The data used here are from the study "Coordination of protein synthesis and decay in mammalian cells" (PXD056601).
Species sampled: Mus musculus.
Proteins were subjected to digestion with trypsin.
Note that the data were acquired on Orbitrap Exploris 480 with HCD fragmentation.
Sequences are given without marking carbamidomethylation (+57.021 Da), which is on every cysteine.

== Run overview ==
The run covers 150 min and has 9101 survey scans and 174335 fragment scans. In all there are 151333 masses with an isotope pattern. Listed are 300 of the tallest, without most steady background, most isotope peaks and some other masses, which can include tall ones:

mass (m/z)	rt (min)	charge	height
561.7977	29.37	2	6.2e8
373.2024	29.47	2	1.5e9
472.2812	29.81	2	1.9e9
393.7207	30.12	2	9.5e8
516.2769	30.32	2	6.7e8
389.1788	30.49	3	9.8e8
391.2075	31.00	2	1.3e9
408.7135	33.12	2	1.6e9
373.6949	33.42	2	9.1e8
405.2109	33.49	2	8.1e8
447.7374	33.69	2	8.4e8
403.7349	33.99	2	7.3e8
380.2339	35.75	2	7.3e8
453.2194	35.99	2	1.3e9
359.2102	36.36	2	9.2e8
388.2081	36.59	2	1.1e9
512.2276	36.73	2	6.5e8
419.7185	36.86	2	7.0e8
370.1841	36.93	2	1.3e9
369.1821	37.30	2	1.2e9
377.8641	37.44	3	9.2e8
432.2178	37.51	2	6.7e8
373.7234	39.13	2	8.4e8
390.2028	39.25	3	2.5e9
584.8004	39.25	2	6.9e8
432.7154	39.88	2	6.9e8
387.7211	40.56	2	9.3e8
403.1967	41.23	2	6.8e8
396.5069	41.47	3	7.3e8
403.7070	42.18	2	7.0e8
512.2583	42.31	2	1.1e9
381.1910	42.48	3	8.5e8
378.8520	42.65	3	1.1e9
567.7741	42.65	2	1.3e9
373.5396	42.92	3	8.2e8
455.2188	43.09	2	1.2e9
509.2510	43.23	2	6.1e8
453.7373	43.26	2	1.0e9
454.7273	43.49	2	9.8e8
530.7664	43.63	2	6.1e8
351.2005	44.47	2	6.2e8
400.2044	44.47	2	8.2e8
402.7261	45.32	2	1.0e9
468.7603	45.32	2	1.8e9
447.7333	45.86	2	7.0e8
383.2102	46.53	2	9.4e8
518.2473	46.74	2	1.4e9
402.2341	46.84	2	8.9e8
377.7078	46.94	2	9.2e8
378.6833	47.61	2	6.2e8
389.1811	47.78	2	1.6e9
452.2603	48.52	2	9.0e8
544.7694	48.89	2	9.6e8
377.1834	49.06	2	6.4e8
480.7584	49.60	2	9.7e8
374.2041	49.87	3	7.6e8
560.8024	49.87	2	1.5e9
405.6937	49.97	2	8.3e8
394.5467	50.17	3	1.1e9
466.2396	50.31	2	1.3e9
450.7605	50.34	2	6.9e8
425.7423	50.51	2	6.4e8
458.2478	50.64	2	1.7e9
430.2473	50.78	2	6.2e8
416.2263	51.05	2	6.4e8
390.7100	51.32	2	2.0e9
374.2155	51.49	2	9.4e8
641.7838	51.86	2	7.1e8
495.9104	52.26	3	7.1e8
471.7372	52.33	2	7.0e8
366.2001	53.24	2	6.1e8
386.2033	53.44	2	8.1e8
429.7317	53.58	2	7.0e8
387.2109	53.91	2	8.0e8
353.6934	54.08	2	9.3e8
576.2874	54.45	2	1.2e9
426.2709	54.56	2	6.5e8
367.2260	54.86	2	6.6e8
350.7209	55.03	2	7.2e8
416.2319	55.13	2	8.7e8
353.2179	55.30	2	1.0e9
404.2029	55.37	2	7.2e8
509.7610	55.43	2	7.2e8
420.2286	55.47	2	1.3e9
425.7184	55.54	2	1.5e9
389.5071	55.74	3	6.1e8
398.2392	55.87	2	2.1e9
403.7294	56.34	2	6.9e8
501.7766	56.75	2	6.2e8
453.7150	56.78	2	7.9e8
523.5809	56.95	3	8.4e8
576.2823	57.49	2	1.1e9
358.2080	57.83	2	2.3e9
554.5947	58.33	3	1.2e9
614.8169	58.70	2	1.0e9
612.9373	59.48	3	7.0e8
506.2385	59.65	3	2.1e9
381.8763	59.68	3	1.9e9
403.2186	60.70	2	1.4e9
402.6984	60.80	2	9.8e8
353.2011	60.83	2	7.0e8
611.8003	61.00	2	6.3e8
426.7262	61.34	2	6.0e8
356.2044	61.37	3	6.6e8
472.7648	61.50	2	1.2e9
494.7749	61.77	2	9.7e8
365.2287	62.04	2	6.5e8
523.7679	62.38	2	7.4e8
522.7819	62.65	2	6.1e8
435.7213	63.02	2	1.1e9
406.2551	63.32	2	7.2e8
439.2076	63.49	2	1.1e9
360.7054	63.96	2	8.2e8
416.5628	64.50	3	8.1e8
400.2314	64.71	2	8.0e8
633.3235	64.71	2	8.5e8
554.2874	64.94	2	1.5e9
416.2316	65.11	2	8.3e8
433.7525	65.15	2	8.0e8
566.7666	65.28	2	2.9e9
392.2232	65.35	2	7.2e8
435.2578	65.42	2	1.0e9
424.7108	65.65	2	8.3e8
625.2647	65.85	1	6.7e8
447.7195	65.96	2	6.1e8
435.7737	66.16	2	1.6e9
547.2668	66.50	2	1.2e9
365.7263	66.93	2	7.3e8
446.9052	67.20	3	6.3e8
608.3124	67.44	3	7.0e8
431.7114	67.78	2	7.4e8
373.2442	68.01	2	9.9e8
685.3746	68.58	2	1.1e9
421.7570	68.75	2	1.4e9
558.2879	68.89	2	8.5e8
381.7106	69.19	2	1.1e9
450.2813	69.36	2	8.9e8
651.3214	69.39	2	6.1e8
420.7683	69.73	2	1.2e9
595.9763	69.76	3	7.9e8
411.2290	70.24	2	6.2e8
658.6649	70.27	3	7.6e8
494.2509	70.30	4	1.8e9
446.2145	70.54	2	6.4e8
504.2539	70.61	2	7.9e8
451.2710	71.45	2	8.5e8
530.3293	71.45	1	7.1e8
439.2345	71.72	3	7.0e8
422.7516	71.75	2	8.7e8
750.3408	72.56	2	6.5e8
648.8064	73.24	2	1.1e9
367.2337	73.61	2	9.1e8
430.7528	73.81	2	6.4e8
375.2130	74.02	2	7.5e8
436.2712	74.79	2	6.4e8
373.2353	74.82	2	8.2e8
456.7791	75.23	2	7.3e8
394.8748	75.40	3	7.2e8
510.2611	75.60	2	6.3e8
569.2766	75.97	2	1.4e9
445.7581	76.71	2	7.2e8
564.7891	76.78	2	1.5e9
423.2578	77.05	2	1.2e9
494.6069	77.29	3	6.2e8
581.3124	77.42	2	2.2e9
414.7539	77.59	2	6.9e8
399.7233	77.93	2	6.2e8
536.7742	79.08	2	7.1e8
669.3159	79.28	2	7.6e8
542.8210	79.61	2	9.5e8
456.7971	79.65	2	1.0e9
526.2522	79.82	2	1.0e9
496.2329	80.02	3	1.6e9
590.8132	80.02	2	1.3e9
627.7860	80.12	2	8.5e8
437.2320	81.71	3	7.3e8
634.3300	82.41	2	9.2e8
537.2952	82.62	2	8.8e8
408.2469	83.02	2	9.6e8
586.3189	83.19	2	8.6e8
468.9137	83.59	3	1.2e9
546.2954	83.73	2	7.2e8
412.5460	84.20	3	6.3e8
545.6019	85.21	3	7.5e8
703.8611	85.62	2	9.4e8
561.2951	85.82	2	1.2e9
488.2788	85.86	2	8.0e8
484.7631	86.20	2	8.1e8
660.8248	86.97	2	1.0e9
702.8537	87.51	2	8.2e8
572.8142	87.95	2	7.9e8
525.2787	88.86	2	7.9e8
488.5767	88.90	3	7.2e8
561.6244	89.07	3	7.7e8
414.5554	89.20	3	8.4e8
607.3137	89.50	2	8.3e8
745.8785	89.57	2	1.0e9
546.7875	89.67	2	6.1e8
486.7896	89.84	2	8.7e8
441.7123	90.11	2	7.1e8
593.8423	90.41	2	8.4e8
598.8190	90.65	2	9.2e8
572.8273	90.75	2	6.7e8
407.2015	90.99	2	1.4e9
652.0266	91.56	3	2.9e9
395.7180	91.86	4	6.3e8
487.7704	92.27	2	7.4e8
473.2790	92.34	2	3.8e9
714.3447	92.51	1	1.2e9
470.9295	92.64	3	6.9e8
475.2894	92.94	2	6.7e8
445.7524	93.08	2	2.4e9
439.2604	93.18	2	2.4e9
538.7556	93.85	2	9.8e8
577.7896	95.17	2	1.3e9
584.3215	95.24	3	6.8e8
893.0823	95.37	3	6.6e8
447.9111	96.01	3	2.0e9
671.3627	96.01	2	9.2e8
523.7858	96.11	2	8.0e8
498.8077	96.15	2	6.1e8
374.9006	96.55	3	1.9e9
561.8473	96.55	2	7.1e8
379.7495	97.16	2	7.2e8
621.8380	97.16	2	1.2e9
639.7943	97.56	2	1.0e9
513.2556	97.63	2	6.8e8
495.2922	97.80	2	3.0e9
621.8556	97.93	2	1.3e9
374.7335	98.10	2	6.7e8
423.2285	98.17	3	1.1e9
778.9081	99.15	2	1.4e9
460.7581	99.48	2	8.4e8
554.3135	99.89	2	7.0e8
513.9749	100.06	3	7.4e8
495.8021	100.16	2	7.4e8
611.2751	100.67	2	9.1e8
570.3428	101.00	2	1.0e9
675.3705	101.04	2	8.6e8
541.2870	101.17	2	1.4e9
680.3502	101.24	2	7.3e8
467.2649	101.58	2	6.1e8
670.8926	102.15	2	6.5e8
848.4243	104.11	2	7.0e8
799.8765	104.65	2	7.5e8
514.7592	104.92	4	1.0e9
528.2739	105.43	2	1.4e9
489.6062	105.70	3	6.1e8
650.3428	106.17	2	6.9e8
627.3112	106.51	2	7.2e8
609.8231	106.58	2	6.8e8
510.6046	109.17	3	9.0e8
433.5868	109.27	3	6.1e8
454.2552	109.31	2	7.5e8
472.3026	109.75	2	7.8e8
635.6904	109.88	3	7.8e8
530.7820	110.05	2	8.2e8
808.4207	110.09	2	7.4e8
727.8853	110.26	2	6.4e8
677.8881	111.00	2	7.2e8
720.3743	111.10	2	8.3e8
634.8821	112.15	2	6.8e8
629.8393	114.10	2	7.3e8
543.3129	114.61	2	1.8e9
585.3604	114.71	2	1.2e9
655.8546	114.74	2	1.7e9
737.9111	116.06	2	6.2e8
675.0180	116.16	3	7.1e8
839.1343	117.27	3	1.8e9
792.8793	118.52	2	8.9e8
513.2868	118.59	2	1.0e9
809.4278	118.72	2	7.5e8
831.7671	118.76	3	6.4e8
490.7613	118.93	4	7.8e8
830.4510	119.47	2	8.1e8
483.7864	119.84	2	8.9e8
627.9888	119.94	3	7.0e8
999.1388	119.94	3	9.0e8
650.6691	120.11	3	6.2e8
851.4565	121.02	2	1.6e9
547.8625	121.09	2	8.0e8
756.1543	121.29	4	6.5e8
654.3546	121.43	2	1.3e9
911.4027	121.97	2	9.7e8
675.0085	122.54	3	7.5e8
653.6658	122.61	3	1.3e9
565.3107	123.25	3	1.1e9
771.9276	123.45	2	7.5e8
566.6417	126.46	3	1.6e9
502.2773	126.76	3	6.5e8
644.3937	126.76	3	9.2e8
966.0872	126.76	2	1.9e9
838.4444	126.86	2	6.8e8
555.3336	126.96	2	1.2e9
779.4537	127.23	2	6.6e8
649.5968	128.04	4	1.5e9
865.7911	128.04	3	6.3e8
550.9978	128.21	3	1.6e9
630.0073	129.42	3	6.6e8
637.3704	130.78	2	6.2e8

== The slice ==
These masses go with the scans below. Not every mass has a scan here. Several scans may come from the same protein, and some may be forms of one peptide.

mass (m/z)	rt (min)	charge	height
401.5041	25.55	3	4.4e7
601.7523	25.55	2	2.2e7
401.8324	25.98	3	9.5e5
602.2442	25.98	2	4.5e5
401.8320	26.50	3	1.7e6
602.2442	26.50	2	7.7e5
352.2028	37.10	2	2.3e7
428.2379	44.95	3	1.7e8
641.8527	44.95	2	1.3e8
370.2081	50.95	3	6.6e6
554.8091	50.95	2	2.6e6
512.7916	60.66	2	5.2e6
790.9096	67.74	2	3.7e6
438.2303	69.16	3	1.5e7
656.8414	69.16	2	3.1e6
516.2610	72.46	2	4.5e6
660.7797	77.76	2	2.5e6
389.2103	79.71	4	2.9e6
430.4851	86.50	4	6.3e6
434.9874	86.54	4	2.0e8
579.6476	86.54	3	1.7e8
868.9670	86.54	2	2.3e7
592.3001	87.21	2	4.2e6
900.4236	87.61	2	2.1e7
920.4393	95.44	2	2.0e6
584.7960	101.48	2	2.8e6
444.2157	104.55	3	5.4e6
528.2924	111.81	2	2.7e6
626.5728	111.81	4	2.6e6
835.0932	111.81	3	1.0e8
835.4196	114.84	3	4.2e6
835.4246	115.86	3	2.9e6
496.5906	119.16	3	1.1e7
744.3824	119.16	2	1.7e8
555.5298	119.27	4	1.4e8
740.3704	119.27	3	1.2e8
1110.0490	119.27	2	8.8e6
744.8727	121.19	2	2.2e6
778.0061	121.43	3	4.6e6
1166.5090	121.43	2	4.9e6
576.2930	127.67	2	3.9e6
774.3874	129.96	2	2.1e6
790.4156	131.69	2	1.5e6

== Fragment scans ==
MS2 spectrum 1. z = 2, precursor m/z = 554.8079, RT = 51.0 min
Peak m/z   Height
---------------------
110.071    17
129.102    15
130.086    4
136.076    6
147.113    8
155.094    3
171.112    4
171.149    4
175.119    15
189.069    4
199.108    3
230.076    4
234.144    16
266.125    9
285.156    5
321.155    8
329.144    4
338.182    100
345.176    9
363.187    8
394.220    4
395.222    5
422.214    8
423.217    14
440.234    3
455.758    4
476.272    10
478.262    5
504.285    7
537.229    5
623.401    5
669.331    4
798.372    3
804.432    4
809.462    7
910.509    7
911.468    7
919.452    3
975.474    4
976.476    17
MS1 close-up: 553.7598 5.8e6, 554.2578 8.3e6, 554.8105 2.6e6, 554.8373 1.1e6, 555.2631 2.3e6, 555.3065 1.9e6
Assigned peaks: 175.119 [y1 +R], 623.401 [y5], 809.462 [y7 +GE], 910.509 [y8 +T], 455.758 [y8²⁺], 504.285 [y9²⁺ +P], 199.108 [b2 +TP], 171.112 [a2], 110.071 [imm(H)]
ID: TPTGEHVVLR
Confidence in the match: 0.99
Could also be: -

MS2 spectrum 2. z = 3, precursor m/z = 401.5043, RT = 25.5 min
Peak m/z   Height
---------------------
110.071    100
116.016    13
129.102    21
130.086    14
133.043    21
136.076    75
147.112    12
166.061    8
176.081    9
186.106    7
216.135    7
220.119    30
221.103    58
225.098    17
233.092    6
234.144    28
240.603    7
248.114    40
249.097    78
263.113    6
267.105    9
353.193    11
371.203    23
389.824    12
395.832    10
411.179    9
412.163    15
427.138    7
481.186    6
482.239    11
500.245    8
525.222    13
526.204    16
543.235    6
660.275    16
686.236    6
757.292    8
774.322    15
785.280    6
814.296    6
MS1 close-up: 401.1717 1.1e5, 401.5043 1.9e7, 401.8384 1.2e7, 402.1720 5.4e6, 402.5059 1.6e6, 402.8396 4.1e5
Assigned peaks: 147.112 [y1 +K], 234.144 [y2 +S], 371.203 [y3 +H], 186.106 [y3²⁺], 500.245 [y4 +E], 660.275 [y5 +C], 774.322 [y6 +N], 543.235 [b4], 129.102 [y1-H2O], 130.086 [y1-NH3], 216.135 [y2-H2O], 353.193 [y3-H2O], 482.239 [y4-H2O], 757.292 [y6-NH3], 248.114 [b2-H2O], 249.097 [b2-NH3], 411.179 [b3-H2O], 412.163 [b3-NH3], 525.222 [b4-H2O], 526.204 [b4-NH3], 263.113 [b4-H2O²⁺], 686.236 [b5-NH3], 814.296 [b6-H2O], 395.832 [prec-NH3³⁺], 225.098 [int HS], 427.138 [int CEH], 110.071 [imm(H)], 133.043 [imm(C(cam))], 136.076 [imm(Y)]
ID: QHYNCEHSK
Confidence in the match: 0.99
Could also be: -

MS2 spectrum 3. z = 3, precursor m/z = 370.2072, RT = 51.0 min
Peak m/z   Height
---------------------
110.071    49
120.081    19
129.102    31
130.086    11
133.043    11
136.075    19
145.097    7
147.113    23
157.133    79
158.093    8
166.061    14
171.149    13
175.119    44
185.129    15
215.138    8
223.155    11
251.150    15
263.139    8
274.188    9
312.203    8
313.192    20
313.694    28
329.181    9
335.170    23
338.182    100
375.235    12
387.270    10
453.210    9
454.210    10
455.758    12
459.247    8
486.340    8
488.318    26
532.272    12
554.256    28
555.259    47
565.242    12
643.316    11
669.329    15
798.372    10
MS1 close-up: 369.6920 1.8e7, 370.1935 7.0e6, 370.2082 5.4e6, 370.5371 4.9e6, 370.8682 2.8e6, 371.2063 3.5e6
Assigned peaks: 175.119 [y1 +R], 387.270 [y3 +VL], 486.340 [y4 +V], 312.203 [y5²⁺ +H], 455.758 [y8²⁺ +TGE], 158.093 [y1-NH3], 110.071 [imm(H)]
ID: TPTGEHVVLR
Confidence in the match: 0.99
Could also be: -

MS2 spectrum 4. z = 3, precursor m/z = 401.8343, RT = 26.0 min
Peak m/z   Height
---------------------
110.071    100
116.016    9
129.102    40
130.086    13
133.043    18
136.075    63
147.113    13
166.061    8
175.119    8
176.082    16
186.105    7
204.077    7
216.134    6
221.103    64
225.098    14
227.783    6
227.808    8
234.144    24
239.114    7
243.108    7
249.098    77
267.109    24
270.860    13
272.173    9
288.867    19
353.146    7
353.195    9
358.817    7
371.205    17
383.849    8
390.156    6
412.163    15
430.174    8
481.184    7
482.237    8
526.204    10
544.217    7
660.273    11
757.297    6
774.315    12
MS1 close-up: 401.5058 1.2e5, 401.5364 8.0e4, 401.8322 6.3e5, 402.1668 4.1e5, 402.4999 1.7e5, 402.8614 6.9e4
Compared with scan 2, the neutral mass is about 0.99 Da heavier. Shared peaks include scan 2's y1, y2, y3, y3²⁺, y5 and y6. Shifted by that mass: scan 2's b4 to 544.217.
Assigned peaks: 147.113 [y1 +K], 234.144 [y2 +S], 371.205 [y3 +H], 186.105 [y3²⁺], 660.273 [y5 +CE], 774.315 [y6 +N], 358.817 [y8³⁺ +HY], 267.109 [b2 +Q(+0.98)H], 430.174 [b3 +Y], 544.217 [b4 +N], 129.102 [y1-H2O], 130.086 [y1-NH3], 216.134 [y2-H2O], 353.195 [y3-H2O], 482.237 [y4-H2O], 757.297 [y6-NH3], 249.098 [b2-H2O], 412.163 [b3-H2O], 526.204 [b4-H2O], 239.114 [a2], 225.098 [int HS], 110.071 [imm(H)], 133.043 [imm(C(cam))], 136.075 [imm(Y)]
ID: Q(+0.98)HYNCEHSK
Confidence in the match: 0.99
Could also be: -

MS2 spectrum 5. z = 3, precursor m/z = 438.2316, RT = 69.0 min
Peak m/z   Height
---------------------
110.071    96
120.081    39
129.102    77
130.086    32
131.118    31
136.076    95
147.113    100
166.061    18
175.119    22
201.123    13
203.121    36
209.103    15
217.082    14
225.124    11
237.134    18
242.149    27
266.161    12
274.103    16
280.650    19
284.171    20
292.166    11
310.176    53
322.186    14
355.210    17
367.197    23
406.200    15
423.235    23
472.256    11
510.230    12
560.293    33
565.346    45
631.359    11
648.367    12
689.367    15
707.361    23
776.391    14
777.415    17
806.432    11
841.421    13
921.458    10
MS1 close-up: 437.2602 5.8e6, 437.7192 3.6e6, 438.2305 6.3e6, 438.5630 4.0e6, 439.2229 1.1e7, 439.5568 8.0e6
Assigned peaks: 147.113 [y1 +K], 284.171 [y2 +H], 355.210 [y3 +A], 565.346 [y5 +PL], 841.421 [y7 +EM(+15.99)], 242.149 [b2 +LQ], 472.256 [b4 +MV], 129.102 [y1-H2O], 130.086 [y1-NH3], 266.161 [y2-H2O], 225.124 [b2-NH3], 110.071 [imm(H)]
ID: LQMVEM(+15.99)PLAHK
Confidence in the match: 0.99
Could also be: -
Probable second peptide in the scan: VHSADVFHTFR, charge 3, m/z 439.22; its peaks: 175.119 [y1], 237.134 [b2], 322.186 [y2], 423.235 [y3], 510.230 [b5], 560.293 [y4], 707.361 [y5], 806.432 [y6], 921.458 [y7]

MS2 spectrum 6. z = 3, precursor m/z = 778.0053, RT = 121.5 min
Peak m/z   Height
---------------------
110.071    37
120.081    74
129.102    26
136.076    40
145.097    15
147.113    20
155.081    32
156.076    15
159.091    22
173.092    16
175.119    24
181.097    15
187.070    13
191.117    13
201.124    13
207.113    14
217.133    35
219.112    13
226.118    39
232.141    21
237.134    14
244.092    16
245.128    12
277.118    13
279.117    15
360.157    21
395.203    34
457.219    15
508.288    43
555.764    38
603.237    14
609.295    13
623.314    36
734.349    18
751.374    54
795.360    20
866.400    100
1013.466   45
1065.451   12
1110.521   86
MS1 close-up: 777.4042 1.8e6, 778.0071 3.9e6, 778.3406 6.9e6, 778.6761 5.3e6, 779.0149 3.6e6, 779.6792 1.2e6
Assigned peaks: 175.119 [y1 +R], 232.141 [y2 +G], 395.203 [y3 +Y], 508.288 [y4 +I], 623.314 [y5 +D], 751.374 [y6 +Q], 866.400 [y7 +D], 1013.466 [y8 +F], 1110.521 [y9 +P], 555.764 [y9²⁺], 173.092 [b2 +AT], 734.349 [y6-NH3], 155.081 [b2-H2O], 226.118 [b3-H2O], 145.097 [a2], 187.070 [int EG], 191.117 [int AF-CO], 217.133 [int PF-CO], 219.112 [int AF], 244.092 [int DQ], 245.128 [int PF], 277.118 [int FE], 360.157 [int PFD], 603.237 [int PFDQD], 120.081 [imm(F)], 136.076 [imm(Y)], 159.091 [imm(W)]
ID: ATAFEWDTEGNPFDQDIYGR
Confidence in the match: 0.99
Could also be: -

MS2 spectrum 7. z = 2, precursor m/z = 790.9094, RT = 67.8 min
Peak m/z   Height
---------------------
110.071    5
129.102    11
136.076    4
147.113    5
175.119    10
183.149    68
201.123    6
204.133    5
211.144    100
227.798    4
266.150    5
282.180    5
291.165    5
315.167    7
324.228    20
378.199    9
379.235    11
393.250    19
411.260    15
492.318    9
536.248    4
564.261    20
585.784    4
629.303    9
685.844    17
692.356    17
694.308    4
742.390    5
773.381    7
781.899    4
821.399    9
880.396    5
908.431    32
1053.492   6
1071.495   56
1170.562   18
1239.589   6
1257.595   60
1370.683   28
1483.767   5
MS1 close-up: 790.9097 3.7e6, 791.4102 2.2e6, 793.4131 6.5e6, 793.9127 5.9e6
Assigned peaks: no ion series assigned
ID: none found

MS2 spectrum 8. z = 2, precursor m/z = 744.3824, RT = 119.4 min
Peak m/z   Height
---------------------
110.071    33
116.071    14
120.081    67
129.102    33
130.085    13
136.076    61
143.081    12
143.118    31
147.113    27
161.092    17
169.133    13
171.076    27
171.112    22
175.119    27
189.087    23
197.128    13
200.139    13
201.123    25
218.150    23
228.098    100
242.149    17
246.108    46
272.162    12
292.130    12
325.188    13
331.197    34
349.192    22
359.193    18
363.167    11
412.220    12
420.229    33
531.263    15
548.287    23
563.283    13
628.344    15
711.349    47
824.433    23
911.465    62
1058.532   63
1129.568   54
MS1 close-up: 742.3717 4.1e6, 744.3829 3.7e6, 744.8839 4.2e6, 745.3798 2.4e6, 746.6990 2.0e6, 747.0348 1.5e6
Assigned peaks: 147.113 [y1 +K], 218.150 [y2 +A], 349.192 [y3 +M], 420.229 [y4 +A], 548.287 [y5 +Q], 711.349 [y6 +Y], 824.433 [y7 +L], 911.465 [y8 +S], 1058.532 [y9 +F], 1129.568 [y10 +A], 189.087 [b2 +ST], 246.108 [b3 +G], 359.193 [b4 +L], 129.102 [y1-H2O], 130.085 [y1-NH3], 200.139 [y2-H2O], 201.123 [y2-NH3], 531.263 [y5-NH3], 171.076 [b2-H2O], 228.098 [b3-H2O], 412.220 [b5-H2O], 161.092 [a2], 331.197 [a4], 143.118 [int GL-CO], 171.112 [int GL], 242.149 [int GLA], 272.162 [int TGL], 292.130 [int YQ], 363.167 [int YQA], 120.081 [imm(F)], 136.076 [imm(Y)]
ID: STGLAFSLYQAMAK
Confidence in the match: 0.99
Could also be: -

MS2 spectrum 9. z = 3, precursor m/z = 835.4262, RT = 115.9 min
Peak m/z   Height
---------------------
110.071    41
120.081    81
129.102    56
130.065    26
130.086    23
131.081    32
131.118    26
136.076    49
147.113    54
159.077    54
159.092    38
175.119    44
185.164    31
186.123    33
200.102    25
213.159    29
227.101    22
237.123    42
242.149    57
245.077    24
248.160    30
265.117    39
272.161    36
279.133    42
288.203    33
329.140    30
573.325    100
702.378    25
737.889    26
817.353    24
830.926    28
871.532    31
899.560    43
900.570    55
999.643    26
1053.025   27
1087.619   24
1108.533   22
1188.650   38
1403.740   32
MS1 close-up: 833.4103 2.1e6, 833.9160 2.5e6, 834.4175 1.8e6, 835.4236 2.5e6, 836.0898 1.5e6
Assigned peaks: 147.113 [y1 +K], 248.160 [y2 +T], 573.325 [y5 +PEV], 871.532 [y8 +GKL], 1188.650 [y11 +TTD], 1403.740 [y13 +SQ], 702.378 [y13²⁺], 737.889 [y14²⁺ +A], 830.926 [y15²⁺ +W], 1053.025 [y19²⁺], 159.077 [b2 +SA], 272.161 [b3 +L], 129.102 [y1-H2O], 130.086 [y1-NH3], 1108.533 [y20-NH3²⁺], 131.081 [a2], 186.123 [int GK], 227.101 [int PE], 242.149 [int LQ], 245.077 [int N(+0.98)E], 159.092 [imm(W)]
ID: SALQSIN(+0.98)EWASQTTDGKLPEVTK
Confidence in the match: 0.50
Could also be: SALQSINEWASQTTDGKLPEVTK as its M+1 isotope - 0.45
Either deamidation, or the instrument picked a heavier isotope.

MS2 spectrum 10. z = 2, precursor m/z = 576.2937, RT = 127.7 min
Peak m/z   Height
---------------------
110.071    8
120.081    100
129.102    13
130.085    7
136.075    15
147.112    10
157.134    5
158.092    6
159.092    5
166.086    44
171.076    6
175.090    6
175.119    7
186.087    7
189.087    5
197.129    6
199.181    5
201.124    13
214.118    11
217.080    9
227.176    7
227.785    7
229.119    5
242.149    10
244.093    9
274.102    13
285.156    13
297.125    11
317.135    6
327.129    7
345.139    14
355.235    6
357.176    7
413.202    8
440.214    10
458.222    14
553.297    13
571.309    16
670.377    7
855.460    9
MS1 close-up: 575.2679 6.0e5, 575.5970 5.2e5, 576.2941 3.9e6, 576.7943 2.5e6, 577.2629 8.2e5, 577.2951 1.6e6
Assigned peaks: 166.086 [y1 +F], 297.125 [y2 +M], 217.080 [b2 +TD], 274.102 [b3 +G], 345.139 [b4 +A], 458.222 [b5 +L], 571.309 [b6 +L], 670.377 [b7 +V], 855.460 [b9 +NA], 327.129 [b4-H2O], 440.214 [b5-H2O], 553.297 [b6-H2O], 189.087 [a2], 158.092 [int NA-CO], 186.087 [int NA], 199.181 [int LL-CO], 214.118 [int VN], 227.176 [int LL], 242.149 [int GAL], 244.093 [int DGA], 285.156 [int VNA], 355.235 [int GALL], 357.176 [int DGAL], 120.081 [imm(F)]
ID: TDGALLVNAMF
Confidence in the match: 0.99
Could also be: -

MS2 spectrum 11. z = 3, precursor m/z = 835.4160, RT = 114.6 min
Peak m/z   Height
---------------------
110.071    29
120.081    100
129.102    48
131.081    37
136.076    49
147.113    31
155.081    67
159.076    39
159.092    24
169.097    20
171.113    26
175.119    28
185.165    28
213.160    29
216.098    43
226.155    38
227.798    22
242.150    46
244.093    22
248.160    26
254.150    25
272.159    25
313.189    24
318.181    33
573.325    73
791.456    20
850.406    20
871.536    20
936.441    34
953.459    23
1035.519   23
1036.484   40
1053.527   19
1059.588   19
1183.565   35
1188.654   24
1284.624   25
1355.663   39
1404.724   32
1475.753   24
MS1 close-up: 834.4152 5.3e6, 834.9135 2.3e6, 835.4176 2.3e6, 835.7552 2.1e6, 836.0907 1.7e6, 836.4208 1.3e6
Assigned peaks: 147.113 [y1 +K], 248.160 [y2 +T], 573.325 [y5 +PEV], 871.536 [y8 +GKL], 1188.654 [y11 +TTD], 1404.724 [y13 +SQ(+0.98)], 1475.753 [y14 +A], 159.076 [b2 +SA], 272.159 [b3 +L], 129.102 [y1-H2O], 254.150 [b3-H2O], 131.081 [a2], 313.189 [int ALQ], 159.092 [imm(W)]
ID: SALQSINEWASQ(+0.98)TTDGKLPEVTK
Confidence in the match: 0.85
Could also be: -

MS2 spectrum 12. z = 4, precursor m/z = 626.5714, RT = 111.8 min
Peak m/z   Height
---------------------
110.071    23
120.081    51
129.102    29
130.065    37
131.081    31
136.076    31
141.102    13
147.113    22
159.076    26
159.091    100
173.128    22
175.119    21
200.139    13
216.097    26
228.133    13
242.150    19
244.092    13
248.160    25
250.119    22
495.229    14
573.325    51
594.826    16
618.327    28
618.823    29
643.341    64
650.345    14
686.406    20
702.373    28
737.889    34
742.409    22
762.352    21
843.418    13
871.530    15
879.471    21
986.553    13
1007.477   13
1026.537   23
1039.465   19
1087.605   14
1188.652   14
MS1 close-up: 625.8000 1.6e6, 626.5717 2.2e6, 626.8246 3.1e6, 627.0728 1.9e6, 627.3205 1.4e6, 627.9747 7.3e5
Against scan 11, this peptide measures about 0.97 Da lighter. The peaks in common include scan 11's b2, y1, y2, y5, y8 and y11.
Assigned peaks: 147.113 [y1 +K], 248.160 [y2 +T], 573.325 [y5 +PEV], 686.406 [y6 +L], 871.530 [y8 +GK], 986.553 [y9 +D], 1087.605 [y10 +T], 1188.652 [y11 +T], 594.826 [y11²⁺], 702.373 [y13²⁺ +SQ], 737.889 [y14²⁺ +A], 159.076 [b2 +SA], 843.418 [b8], 129.102 [y1-H2O], 650.345 [y12-NH3²⁺], 131.081 [a2], 200.139 [int IN-CO], 216.097 [int QS], 228.133 [int IN], 242.150 [int LQ], 244.092 [int NE], 159.091 [imm(W)]
ID: SALQSINEWASQTTDGKLPEVTK
Confidence in the match: 0.99
Could also be: -

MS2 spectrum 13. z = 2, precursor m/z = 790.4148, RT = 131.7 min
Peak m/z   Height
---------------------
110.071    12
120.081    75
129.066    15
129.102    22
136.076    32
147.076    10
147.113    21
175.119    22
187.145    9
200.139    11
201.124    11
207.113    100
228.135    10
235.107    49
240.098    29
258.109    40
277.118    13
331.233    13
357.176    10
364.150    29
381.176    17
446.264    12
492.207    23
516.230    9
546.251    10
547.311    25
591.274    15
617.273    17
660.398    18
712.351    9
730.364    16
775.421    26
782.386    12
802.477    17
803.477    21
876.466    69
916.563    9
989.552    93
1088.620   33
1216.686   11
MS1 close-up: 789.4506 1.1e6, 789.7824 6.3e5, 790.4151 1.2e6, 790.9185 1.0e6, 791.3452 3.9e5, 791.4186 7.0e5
Assigned peaks: 147.113 [y1 +K], 331.233 [y3 +AI], 446.264 [y4 +D], 547.311 [y5 +T], 660.398 [y6 +I], 775.421 [y7 +D], 876.466 [y8 +T], 989.552 [y9 +L], 1088.620 [y10 +V], 1216.686 [y11 +Q], 235.107 [b2 +SF], 364.150 [b3 +E], 492.207 [b4 +Q], 591.274 [b5 +V], 129.102 [y1-H2O], 207.113 [a2], 200.139 [int QV-CO], 228.135 [int QV], 240.098 [int EQ-H2O], 258.109 [int EQ], 277.118 [int FE], 357.176 [int EQV], 120.081 [imm(F)]
ID: SFEQVLTDITDAIK
Confidence in the match: 0.99
Could also be: -

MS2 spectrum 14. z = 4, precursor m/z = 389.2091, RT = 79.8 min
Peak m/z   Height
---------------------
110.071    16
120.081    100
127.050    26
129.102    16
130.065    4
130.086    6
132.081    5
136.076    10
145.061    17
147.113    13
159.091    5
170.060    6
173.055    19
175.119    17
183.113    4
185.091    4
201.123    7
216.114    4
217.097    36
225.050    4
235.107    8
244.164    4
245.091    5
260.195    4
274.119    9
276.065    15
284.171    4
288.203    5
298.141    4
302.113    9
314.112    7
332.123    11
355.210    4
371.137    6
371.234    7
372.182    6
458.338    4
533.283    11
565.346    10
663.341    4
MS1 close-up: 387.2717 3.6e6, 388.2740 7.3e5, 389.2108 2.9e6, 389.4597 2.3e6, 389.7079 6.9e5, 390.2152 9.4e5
Relative to scan 5, the neutral mass is about 241.13 Da heavier. The peaks in common include that scan's y1, y2, y3 and y5.
Assigned peaks: 147.113 [y1 +K], 284.171 [y2 +H], 355.210 [y3 +A], 565.346 [y5 +PL], 371.234 [b3 +EKL], 129.102 [y1-H2O], 130.086 [y1-NH3], 110.071 [imm(H)]
ID: EKLQMVEMPLAHK
Confidence in the match: 0.90
Could also be: -

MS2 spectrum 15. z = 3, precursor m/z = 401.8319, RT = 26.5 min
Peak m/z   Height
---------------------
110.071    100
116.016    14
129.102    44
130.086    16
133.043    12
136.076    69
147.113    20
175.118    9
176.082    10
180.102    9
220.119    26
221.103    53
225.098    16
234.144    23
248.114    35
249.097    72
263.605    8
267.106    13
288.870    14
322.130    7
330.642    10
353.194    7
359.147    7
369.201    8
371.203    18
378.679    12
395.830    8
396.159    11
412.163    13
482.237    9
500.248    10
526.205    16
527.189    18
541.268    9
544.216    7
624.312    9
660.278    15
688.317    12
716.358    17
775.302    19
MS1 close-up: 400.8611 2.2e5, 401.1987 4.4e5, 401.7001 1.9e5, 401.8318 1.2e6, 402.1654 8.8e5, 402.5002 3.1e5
Same precursor as scan 4. A modification may sit on another residue here, which would move the fragments between the two sites. Shared peaks include that scan's b4, y1, y2, y3 and y5.
Assigned peaks: 147.113 [y1 +K], 234.144 [y2 +S], 371.203 [y3 +H], 500.248 [y4 +E], 660.278 [y5 +C], 330.642 [y5²⁺], 775.302 [y6 +N(+0.98)], 359.147 [y8³⁺ +HY], 544.216 [b4], 129.102 [y1-H2O], 130.086 [y1-NH3], 353.194 [y3-H2O], 482.237 [y4-H2O], 322.130 [y5-NH3²⁺], 248.114 [b2-H2O], 249.097 [b2-NH3], 412.163 [b3-NH3], 526.205 [b4-H2O], 527.189 [b4-NH3], 263.605 [b4-H2O²⁺], 395.830 [prec-H2O³⁺], 396.159 [prec-NH3³⁺], 225.098 [int HS], 110.071 [imm(H)], 133.043 [imm(C(cam))], 136.076 [imm(Y)]
ID: QHYN(+0.98)CEHSK
Confidence in the match: 0.95
Could also be: -

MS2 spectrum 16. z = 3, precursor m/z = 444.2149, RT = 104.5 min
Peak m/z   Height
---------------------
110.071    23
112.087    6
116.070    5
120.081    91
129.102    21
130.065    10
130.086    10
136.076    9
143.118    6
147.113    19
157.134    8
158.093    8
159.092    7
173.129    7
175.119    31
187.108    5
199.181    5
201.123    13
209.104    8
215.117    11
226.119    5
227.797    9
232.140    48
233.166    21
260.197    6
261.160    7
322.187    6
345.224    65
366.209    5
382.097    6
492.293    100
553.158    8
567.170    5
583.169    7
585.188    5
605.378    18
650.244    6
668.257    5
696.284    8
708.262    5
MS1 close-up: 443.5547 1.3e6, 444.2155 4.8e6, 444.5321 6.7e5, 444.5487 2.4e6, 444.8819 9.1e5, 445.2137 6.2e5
Assigned peaks: 175.119 [y1 +R], 232.140 [y2 +G], 345.224 [y3 +I], 492.293 [y4 +F], 605.378 [y5 +L], 382.097 [b3 +D(+23.96)NQ], 158.093 [y1-NH3], 173.129 [int SL-CO], 201.123 [int SL], 233.166 [int LF-CO], 261.160 [int LF], 112.087 [imm(R-NH3)], 120.081 [imm(F)]
ID: DNQSGSLLFIGR, carrying an aluminium ion in place of three protons (+23.958 Da) at an undetermined site
Confidence in the match: 0.90
Could also be: -

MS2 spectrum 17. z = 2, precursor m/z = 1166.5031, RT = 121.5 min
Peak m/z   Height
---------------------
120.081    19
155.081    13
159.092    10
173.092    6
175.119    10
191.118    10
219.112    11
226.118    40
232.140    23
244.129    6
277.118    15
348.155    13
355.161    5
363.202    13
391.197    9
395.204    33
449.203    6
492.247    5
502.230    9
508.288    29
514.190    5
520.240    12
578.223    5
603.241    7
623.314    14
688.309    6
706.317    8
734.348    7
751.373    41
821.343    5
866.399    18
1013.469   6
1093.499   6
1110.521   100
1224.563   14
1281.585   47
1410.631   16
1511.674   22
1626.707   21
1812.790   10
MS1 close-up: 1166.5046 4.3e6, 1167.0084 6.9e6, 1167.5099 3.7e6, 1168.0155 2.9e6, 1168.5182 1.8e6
Same neutral mass as scan 6, at another charge and at about the same time. Recurring here: scan 6's y2, y3, y4, y5, y6, y7, y8 and y9.
Assigned peaks: 175.119 [y1 +R], 232.140 [y2 +G], 395.204 [y3 +Y], 508.288 [y4 +I], 623.314 [y5 +D], 751.373 [y6 +Q], 866.399 [y7 +D], 1013.469 [y8 +F], 1110.521 [y9 +P], 1224.563 [y10 +N], 1281.585 [y11 +G], 1410.631 [y12 +E], 1511.674 [y13 +T], 1626.707 [y14 +D], 1812.790 [y15 +W], 173.092 [b2 +AT], 244.129 [b3 +A], 391.197 [b4 +F], 520.240 [b5 +E], 706.317 [b6 +W], 821.343 [b7 +D], 734.348 [y6-NH3], 1093.499 [y9-NH3], 155.081 [b2-H2O], 226.118 [b3-H2O], 502.230 [b5-H2O], 688.309 [b6-H2O], 363.202 [a4], 492.247 [a5], 191.118 [int AF-CO], 219.112 [int AF], 277.118 [int FE], 348.155 [int AFE], 449.203 [int TAFE], 578.223 [int FEWD], 603.241 [int PFDQD], 120.081 [imm(F)], 159.092 [imm(W)]
ID: ATAFEWDTEGNPFDQDIYGR
Confidence in the match: 0.99
Could also be: -

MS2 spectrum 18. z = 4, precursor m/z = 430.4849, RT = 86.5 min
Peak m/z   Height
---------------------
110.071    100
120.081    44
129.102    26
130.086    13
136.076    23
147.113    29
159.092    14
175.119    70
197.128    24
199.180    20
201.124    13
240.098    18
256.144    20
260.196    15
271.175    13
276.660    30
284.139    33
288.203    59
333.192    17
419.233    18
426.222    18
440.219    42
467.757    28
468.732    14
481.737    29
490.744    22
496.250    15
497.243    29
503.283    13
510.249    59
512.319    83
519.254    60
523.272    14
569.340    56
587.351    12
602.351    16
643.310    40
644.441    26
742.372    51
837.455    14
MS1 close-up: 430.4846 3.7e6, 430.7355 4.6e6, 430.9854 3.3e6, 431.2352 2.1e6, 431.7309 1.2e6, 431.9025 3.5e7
Assigned peaks: 175.119 [y1 +R], 288.203 [y2 +L], 512.319 [y4 +E(-18.01)L], 569.340 [y5 +G], 643.310 [b5], 742.372 [b6 +V], 440.219 [b7²⁺ +H], 490.744 [b8²⁺ +T], 519.254 [b9²⁺ +G], 271.175 [y2-NH3], 276.660 [y5-NH3²⁺], 496.250 [b4-H2O], 481.737 [b8-H2O²⁺], 510.249 [b9-H2O²⁺], 110.071 [imm(H)]
ID: LRDEEVHTGLGE(-18.01)LLR
Confidence in the match: 0.75
Could also be: LRDEEVHT(-18.01)GLGELLR - 0.10
The site of the modification is ambiguous.

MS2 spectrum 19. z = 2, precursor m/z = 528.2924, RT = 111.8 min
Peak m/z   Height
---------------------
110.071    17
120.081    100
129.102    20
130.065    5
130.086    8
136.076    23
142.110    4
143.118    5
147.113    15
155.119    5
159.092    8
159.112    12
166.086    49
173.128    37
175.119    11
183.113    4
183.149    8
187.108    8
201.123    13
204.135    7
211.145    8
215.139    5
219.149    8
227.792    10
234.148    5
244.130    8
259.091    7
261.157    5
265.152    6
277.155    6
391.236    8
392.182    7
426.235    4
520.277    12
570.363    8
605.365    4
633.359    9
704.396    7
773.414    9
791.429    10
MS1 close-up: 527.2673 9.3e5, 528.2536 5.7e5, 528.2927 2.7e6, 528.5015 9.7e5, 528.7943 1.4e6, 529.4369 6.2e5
Assigned peaks: 166.086 [y1 +F], 265.152 [y2 +V], 244.130 [b2 +KD], 520.277 [b4 +LY], 633.359 [b5 +L], 704.396 [b6 +A], 791.429 [b7 +S], 773.414 [b7-H2O], 605.365 [a5], 159.112 [int SV-CO], 187.108 [int SV], 277.155 [int LY], 392.182 [int DLY], 120.081 [imm(F)], 136.076 [imm(Y)]
ID: KDLYLASVF
Confidence in the match: 0.99
Could also be: -

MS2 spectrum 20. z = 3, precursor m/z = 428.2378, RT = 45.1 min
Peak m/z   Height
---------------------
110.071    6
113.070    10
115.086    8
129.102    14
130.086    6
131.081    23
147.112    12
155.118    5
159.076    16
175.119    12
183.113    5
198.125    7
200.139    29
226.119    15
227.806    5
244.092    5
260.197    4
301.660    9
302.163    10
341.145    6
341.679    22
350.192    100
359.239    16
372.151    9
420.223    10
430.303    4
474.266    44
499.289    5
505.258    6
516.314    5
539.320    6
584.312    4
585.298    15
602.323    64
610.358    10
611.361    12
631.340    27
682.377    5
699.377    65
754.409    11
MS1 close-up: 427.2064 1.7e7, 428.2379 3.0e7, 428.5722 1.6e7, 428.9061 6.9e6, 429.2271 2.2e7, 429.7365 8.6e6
Assigned peaks: 147.112 [y1 +K], 505.258 [y5], 602.323 [y6 +P], 301.660 [y6²⁺], 539.320 [b5], 610.358 [b6 +A], 129.102 [y1-H2O], 130.086 [y1-NH3], 584.312 [y6-H2O], 585.298 [y6-NH3], 226.119 [int APG]
ID: KPLEAAAPGTAEK
Confidence in the match: 0.90
Could also be: -

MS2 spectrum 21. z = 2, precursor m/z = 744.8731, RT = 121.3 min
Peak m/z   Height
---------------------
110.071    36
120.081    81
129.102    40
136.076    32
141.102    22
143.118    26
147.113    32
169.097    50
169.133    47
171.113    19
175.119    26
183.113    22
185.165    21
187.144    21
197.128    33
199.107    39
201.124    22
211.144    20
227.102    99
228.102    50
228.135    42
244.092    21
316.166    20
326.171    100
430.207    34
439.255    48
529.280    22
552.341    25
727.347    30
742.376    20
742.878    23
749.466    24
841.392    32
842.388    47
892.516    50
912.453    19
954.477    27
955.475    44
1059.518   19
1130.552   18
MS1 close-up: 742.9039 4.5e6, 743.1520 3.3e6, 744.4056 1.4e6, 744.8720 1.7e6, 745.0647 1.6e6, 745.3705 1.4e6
Against scan 8, the neutral mass is about 0.98 Da heavier. The peaks in common include scan 8's y1. Shifted by that mass: that scan's y8 to 912.453, y9 to 1059.518, y10 to 1130.552.
Assigned peaks: 147.113 [y1 +K], 912.453 [y8], 1059.518 [y9 +F], 1130.552 [y10 +A], 129.102 [y1-H2O], 201.124 [y2-NH3], 228.102 [b3-H2O], 120.081 [imm(F)], 136.076 [imm(Y)]
ID: STGLAFSLYQ(+0.98)AMAK
Confidence in the match: 0.70
Could also be: -

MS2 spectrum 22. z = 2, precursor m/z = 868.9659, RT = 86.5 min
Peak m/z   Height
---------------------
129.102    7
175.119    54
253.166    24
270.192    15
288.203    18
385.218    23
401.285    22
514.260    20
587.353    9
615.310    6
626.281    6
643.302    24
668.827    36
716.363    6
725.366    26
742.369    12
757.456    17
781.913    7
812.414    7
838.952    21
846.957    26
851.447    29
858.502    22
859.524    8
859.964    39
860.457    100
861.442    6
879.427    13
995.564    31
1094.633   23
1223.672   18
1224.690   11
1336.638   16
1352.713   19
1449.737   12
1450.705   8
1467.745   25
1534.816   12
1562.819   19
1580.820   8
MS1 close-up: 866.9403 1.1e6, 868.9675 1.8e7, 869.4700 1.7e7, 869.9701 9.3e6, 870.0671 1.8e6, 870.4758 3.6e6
Assigned peaks: 175.119 [y1 +R], 288.203 [y2 +L], 401.285 [y3 +L], 587.353 [y5 +GE], 757.456 [y7 +GL], 858.502 [y8 +T], 995.564 [y9 +H], 1094.633 [y10 +V], 1223.672 [y11 +E], 1352.713 [y12 +E], 1467.745 [y13 +D], 812.414 [y14²⁺ +R], 270.192 [b2 +LR], 385.218 [b3 +D], 514.260 [b4 +E], 643.302 [b5 +E], 742.369 [b6 +V], 879.427 [b7 +H], 1336.638 [b12], 668.827 [b12²⁺], 1449.737 [b13 +L], 725.366 [b13²⁺], 1562.819 [b14 +L], 781.913 [b14²⁺], 1450.705 [y13-NH3], 253.166 [b2-NH3], 626.281 [b5-NH3], 716.363 [b13-H2O²⁺], 615.310 [a5], 1534.816 [a14], 859.964 [prec-H2O²⁺], 860.457 [prec-NH3²⁺]
ID: LRDEEVHTGLGELLR
Confidence in the match: 0.99
Could also be: -

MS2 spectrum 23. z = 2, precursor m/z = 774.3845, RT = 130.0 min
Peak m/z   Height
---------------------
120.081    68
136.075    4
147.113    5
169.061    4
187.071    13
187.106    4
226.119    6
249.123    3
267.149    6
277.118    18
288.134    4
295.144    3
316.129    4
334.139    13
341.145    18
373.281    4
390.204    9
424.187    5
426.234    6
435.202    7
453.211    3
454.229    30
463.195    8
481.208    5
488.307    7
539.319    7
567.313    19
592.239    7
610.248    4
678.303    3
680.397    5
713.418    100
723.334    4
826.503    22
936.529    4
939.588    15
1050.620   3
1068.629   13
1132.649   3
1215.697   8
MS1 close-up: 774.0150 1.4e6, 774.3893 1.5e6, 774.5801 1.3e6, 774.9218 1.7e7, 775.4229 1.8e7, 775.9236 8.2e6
Assigned peaks: no ion series assigned
ID: unassigned
Seems to contain ions of: EGFFELIPQDLIK, charge 2, m/z 774.92; its peaks: 147.113 [y1], 187.071 [b2], 334.139 [b3], 373.281 [y3], 481.208 [b4], 488.307 [y4], 610.248 [b5], 713.418 [y6], 723.334 [b6], 826.503 [y7], 939.588 [y8], 1068.629 [y9], 1215.697 [y10]

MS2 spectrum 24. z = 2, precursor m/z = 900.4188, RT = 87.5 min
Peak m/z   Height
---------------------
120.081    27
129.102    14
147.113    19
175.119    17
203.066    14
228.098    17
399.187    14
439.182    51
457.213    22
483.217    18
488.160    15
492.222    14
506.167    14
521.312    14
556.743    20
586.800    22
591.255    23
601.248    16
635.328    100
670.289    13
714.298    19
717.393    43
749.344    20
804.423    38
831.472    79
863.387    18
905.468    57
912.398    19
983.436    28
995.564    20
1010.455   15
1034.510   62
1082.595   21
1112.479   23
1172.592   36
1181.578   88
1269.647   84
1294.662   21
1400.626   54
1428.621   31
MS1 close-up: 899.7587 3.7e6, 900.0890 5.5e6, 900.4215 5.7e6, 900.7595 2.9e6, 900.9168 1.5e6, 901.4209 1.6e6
Assigned peaks: 175.119 [y1 +R], 717.393 [y7], 804.423 [y8 +S], 905.468 [y9 +T], 1034.510 [y10 +E], 1181.578 [y11 +F], 1294.662 [y12 +L], 203.066 [b2 +SD], 488.160 [b5-H2O], 601.248 [b6-H2O], 120.081 [imm(F)]
ID: SDSDTLFETSPSSVATR
Confidence in the match: 0.99
Could also be: -
Probable second peptide in the scan: AGDGRPCPTAESASAPPEDPNVNFLK, charge 3, m/z 899.75; its peaks: 147.113 [y1], 457.213 [b5], 714.298 [b7], 831.472 [y7], 912.398 [b9], 983.436 [b10], 1112.479 [b11], 1172.592 [y10], 1269.647 [y11], 1428.621 [b15]

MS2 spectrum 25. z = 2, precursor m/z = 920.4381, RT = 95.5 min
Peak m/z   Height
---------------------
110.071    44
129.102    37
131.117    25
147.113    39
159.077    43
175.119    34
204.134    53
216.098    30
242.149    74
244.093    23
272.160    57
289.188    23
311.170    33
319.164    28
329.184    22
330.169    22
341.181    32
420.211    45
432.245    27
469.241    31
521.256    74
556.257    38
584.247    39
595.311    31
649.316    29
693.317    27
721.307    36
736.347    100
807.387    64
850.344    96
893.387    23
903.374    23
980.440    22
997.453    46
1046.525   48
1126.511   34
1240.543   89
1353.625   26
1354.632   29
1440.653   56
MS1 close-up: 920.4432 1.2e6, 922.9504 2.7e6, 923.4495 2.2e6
Relative to scan 11, this peptide measures about 664.36 Da lighter. Shared peaks include scan 11's b2, b3 and y1.
Assigned peaks: 147.113 [y1 +K], 204.134 [y2 +G], 319.164 [y3 +D], 420.211 [y4 +T], 521.256 [y5 +T], 649.316 [y6 +Q], 736.347 [y7 +S], 807.387 [y8 +A], 997.453 [y9 +W(+3.99)], 1126.511 [y10 +E], 1240.543 [y11 +N], 1353.625 [y12 +I], 1440.653 [y13 +S], 159.077 [b2 +SA], 272.160 [b3 +L], 129.102 [y1-H2O], 980.440 [y9-NH3], 469.241 [b5-H2O], 216.098 [int QS], 242.149 [int LQ], 244.093 [int NE], 311.170 [int LQS-H2O], 329.184 [int LQS], 1354.632 [y12 iso1]
ID: SALQSINEW(+3.99)ASQTTDGK
Confidence in the match: 0.90
Could also be: -

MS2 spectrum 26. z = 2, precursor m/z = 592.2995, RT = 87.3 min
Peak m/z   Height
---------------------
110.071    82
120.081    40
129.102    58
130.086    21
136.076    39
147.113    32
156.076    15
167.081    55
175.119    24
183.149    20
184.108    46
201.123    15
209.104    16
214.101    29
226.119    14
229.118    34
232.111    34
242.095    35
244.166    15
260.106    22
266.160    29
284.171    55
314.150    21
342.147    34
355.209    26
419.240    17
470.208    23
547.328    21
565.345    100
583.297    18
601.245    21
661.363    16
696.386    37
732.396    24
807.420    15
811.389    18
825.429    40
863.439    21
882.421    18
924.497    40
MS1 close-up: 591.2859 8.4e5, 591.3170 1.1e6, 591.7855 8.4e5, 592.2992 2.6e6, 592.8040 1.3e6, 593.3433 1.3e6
Relative to scan 14, this peptide measures about 370.22 Da lighter. The peaks in common include scan 14's y1, y2, y3 and y5.
Assigned peaks: 147.113 [y1 +K], 284.171 [y2 +H], 355.209 [y3 +A], 565.345 [y5 +PL], 696.386 [y6 +M], 825.429 [y7 +E], 924.497 [y8 +V], 260.106 [b2 +QM], 129.102 [y1-H2O], 130.086 [y1-NH3], 266.160 [y2-H2O], 807.420 [y7-H2O], 242.095 [b2-H2O], 342.147 [b3-NH3], 470.208 [b4-H2O], 601.245 [b5-H2O], 811.389 [b7-H2O], 882.421 [b8-H2O], 232.111 [a2], 583.297 [prec-H2O²⁺], 201.123 [int VE-CO], 209.104 [int AH], 229.118 [int VE], 419.240 [int PLAH], 110.071 [imm(H)]
ID: QMVEMPLAHK
Confidence in the match: 0.99
Could also be: -

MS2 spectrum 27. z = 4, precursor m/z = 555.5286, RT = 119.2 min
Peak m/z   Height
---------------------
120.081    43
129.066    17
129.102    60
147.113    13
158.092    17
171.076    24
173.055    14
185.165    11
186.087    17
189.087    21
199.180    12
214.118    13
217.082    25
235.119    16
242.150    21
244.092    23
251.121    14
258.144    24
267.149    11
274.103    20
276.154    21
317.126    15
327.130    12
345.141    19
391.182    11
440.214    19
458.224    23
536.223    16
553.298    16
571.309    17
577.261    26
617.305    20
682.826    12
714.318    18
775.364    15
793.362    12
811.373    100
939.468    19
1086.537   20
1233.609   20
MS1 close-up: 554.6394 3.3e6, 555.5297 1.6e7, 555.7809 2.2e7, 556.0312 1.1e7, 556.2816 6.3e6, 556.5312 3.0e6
Compared with scan 10, this peptide measures about 1067.51 Da heavier. The peaks in common include that scan's b2, b3, b4, b5 and b6. Shifted by that mass: scan 10's y1 to 1233.609 (y9 here).
Assigned peaks: 147.113 [y1 +K], 276.154 [y2 +E], 391.182 [y3 +D], 577.261 [y4 +W], 714.318 [y5 +H], 811.373 [y6 +P], 939.468 [y7 +K], 1086.537 [y8 +F], 1233.609 [y9 +F], 617.305 [y9²⁺], 682.826 [y10²⁺ +M], 775.364 [y12²⁺ +NA], 217.082 [b2 +TD], 274.103 [b3 +G], 345.141 [b4 +A], 458.224 [b5 +L], 571.309 [b6 +L], 129.102 [y1-H2O], 258.144 [y2-H2O], 793.362 [y6-H2O], 327.130 [b4-H2O], 440.214 [b5-H2O], 553.298 [b6-H2O], 189.087 [a2], 129.066 [int GA], 158.092 [int NA-CO], 173.055 [int DG], 186.087 [int NA], 214.118 [int VN], 235.119 [int PH], 242.150 [int GAL], 244.092 [int DGA], 317.126 [int NAM], 536.223 [int PHWD], 120.081 [imm(F)]
ID: TDGALLVNAMFFKPHWDEK
Confidence in the match: 0.99
Could also be: -

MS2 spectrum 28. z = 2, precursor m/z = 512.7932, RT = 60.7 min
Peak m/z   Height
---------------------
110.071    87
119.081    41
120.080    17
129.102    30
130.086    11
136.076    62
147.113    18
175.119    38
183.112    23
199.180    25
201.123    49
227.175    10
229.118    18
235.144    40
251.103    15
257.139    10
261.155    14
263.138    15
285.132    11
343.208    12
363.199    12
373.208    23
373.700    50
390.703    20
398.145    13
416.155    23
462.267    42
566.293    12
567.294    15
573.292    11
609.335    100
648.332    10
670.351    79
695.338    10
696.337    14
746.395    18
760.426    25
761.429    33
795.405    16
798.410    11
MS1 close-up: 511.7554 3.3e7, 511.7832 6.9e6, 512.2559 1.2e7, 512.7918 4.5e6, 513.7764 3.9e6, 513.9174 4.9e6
Assigned peaks: 175.119 [y1 +R], 343.208 [y3 +AP], 670.351 [y6 +PTE], 798.410 [y7 +Q], 227.175 [b2 +LL], 390.703 [y7-H2O²⁺], 199.180 [a2]
ID: LLQPTEAPR
Confidence in the match: 0.99
Could also be: -

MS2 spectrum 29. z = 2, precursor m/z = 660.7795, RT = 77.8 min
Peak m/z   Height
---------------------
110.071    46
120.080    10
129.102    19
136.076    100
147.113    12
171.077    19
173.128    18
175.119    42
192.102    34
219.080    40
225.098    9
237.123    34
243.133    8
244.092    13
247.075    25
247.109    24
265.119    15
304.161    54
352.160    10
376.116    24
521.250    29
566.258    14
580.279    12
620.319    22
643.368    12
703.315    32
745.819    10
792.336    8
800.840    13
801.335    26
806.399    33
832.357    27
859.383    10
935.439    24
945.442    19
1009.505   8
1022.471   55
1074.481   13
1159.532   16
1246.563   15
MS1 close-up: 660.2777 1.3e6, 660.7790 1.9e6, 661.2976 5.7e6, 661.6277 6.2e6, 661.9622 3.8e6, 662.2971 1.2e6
Assigned peaks: 175.119 [y1 +R], 304.161 [y2 +E], 566.258 [y4 +FD], 703.315 [y5 +H], 352.160 [y5²⁺], 832.357 [y6 +E], 945.442 [y7 +L], 1074.481 [y8 +E], 247.075 [b2 +DM], 376.116 [b3 +E], 219.080 [a2], 110.071 [imm(H)], 120.080 [imm(F)]
ID: DMELEHFDER
Confidence in the match: 0.99
Could also be: -
Probable second peptide in the scan: YTVQDESHSEWVSCVR, charge 3, m/z 661.29; its peaks: 265.119 [b2], 521.250 [y4], 620.319 [y5], 806.399 [y6], 935.439 [y7], 1022.471 [y8], 1159.532 [y9], 1246.563 [y10]

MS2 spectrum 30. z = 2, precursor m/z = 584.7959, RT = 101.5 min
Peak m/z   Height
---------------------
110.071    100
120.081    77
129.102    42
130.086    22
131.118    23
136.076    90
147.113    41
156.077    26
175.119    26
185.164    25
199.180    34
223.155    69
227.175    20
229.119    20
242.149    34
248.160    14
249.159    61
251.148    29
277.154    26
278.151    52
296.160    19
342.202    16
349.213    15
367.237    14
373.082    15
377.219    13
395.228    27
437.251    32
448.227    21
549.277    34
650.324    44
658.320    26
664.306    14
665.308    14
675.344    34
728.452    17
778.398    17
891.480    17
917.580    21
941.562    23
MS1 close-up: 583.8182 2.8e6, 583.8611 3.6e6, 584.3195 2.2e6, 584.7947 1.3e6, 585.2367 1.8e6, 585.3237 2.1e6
Assigned peaks: 156.077 [y1 +H], 437.251 [y4 +PLA], 242.149 [b2 +LQ], 778.398 [y7-H2O], 110.071 [imm(H)]
ID: LQMVEMPLAH
Confidence in the match: 0.25
Could also be: VQHEREGTGR - 0.10
More than one peptide fits the precursor and some of the fragments.

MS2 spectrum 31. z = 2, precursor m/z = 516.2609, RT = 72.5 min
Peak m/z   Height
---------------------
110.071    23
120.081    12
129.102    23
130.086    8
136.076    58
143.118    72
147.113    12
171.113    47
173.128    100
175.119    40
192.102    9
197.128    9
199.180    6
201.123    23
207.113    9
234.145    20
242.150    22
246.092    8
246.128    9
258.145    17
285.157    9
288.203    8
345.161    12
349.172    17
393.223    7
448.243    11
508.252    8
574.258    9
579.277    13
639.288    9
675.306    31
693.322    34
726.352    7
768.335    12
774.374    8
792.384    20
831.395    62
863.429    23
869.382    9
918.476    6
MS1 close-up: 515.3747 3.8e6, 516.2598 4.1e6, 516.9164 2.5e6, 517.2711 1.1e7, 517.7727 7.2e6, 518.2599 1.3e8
Assigned peaks: 175.119 [y1 +R], 574.258 [y4 +MMH], 675.306 [y5 +T], 774.374 [y6 +V], 831.395 [y7 +G], 201.123 [b2 +TV], 258.145 [b3 +G], 173.128 [a2], 110.071 [imm(H)]
ID: TVGVTMMHR
Confidence in the match: 0.99
Could also be: -

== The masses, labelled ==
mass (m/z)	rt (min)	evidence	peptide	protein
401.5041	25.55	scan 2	QHYNCEHSK	Serpinh1
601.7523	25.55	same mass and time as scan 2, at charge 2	QHYNCEHSK	Serpinh1
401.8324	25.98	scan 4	Q(+0.98)HYNCEHSK	Serpinh1
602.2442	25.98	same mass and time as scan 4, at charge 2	Q(+0.98)HYNCEHSK	Serpinh1
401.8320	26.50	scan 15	QHYN(+0.98)CEHSK	Serpinh1
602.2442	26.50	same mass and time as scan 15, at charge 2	QHYN(+0.98)CEHSK	Serpinh1
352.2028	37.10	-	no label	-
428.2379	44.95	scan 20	KPLEAAAPGTAEK	Serpinh1
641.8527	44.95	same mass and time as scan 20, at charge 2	KPLEAAAPGTAEK	Serpinh1
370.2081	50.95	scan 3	TPTGEHVVLR	Foxred1
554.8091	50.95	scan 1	TPTGEHVVLR	Foxred1
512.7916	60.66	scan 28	LLQPTEAPR	Morc2a
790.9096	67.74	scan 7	no label	-
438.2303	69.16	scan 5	LQMVEM(+15.99)PLAHK	Serpinh1
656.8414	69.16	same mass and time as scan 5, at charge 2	LQMVEM(+15.99)PLAHK	Serpinh1
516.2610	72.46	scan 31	TVGVTMMHR	Serpinh1
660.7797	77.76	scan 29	DMELEHFDER	Dclk1
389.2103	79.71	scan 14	EKLQMVEMPLAHK	Serpinh1
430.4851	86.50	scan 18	LRDEEVHTGLGE(-18.01)LLR (site uncertain)	Serpinh1
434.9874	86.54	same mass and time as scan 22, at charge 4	LRDEEVHTGLGELLR	Serpinh1
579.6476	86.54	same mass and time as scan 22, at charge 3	LRDEEVHTGLGELLR	Serpinh1
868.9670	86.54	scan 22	LRDEEVHTGLGELLR	Serpinh1
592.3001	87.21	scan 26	QMVEMPLAHK	Serpinh1
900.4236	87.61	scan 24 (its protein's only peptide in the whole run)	SDSDTLFETSPSSVATR	Dnmt1 (rests on one peptide)
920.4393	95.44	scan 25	SALQSINEW(+3.99)ASQTTDGK	Serpinh1
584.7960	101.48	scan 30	LQMVEMPLAH (only a guess)	Serpinh1, if the peptide is right
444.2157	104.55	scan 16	DNQSGSLLFIGR, carrying an aluminium ion in place of three protons (+23.958 Da) at an undetermined site	Serpinh1
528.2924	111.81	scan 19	KDLYLASVF	Serpinh1
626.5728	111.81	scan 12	SALQSINEWASQTTDGKLPEVTK	Serpinh1
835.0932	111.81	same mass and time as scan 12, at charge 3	SALQSINEWASQTTDGKLPEVTK	Serpinh1
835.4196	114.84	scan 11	SALQSINEWASQ(+0.98)TTDGKLPEVTK	Serpinh1
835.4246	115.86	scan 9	SALQSIN(+0.98)EWASQTTDGKLPEVTK (uncertain)	Serpinh1
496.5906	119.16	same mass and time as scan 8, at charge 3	STGLAFSLYQAMAK	Serpinh1
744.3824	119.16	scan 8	STGLAFSLYQAMAK	Serpinh1
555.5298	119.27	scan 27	TDGALLVNAMFFKPHWDEK	Serpinh1
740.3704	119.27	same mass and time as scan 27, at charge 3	TDGALLVNAMFFKPHWDEK	Serpinh1
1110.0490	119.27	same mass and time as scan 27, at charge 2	TDGALLVNAMFFKPHWDEK	Serpinh1
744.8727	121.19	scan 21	STGLAFSLYQ(+0.98)AMAK (uncertain)	Serpinh1, if the peptide is right
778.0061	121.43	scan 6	ATAFEWDTEGNPFDQDIYGR	Serpinh1
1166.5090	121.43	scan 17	ATAFEWDTEGNPFDQDIYGR	Serpinh1
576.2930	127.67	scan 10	TDGALLVNAMF	Serpinh1
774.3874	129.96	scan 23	no label	-
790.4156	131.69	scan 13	SFEQVLTDITDAIK	Dclk1

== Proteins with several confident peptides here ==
- Scans 2, 4, 5, 6, 8, 9, 10, 11, 12, 14, 15, 16, 17, 18, 19, 20, 22, 25, 26, 27 and 31: 15 peptides of Serpin H1 (Serpinh1, P19324). These scans cover residues 22-34, 46-59, 101-115, 151-159, 167-189, 194-212, 230-238, 250-262, 343-351, 353-372 and 393-404 of its 417 residues. Scans 21 and 30 may belong here too.
- Scans 13 and 29: 2 peptides of Serine/threonine-protein kinase DCLK1 (Dclk1, Q9JLM8). These scans cover residues 6-15 and 212-225 of its 756 residues.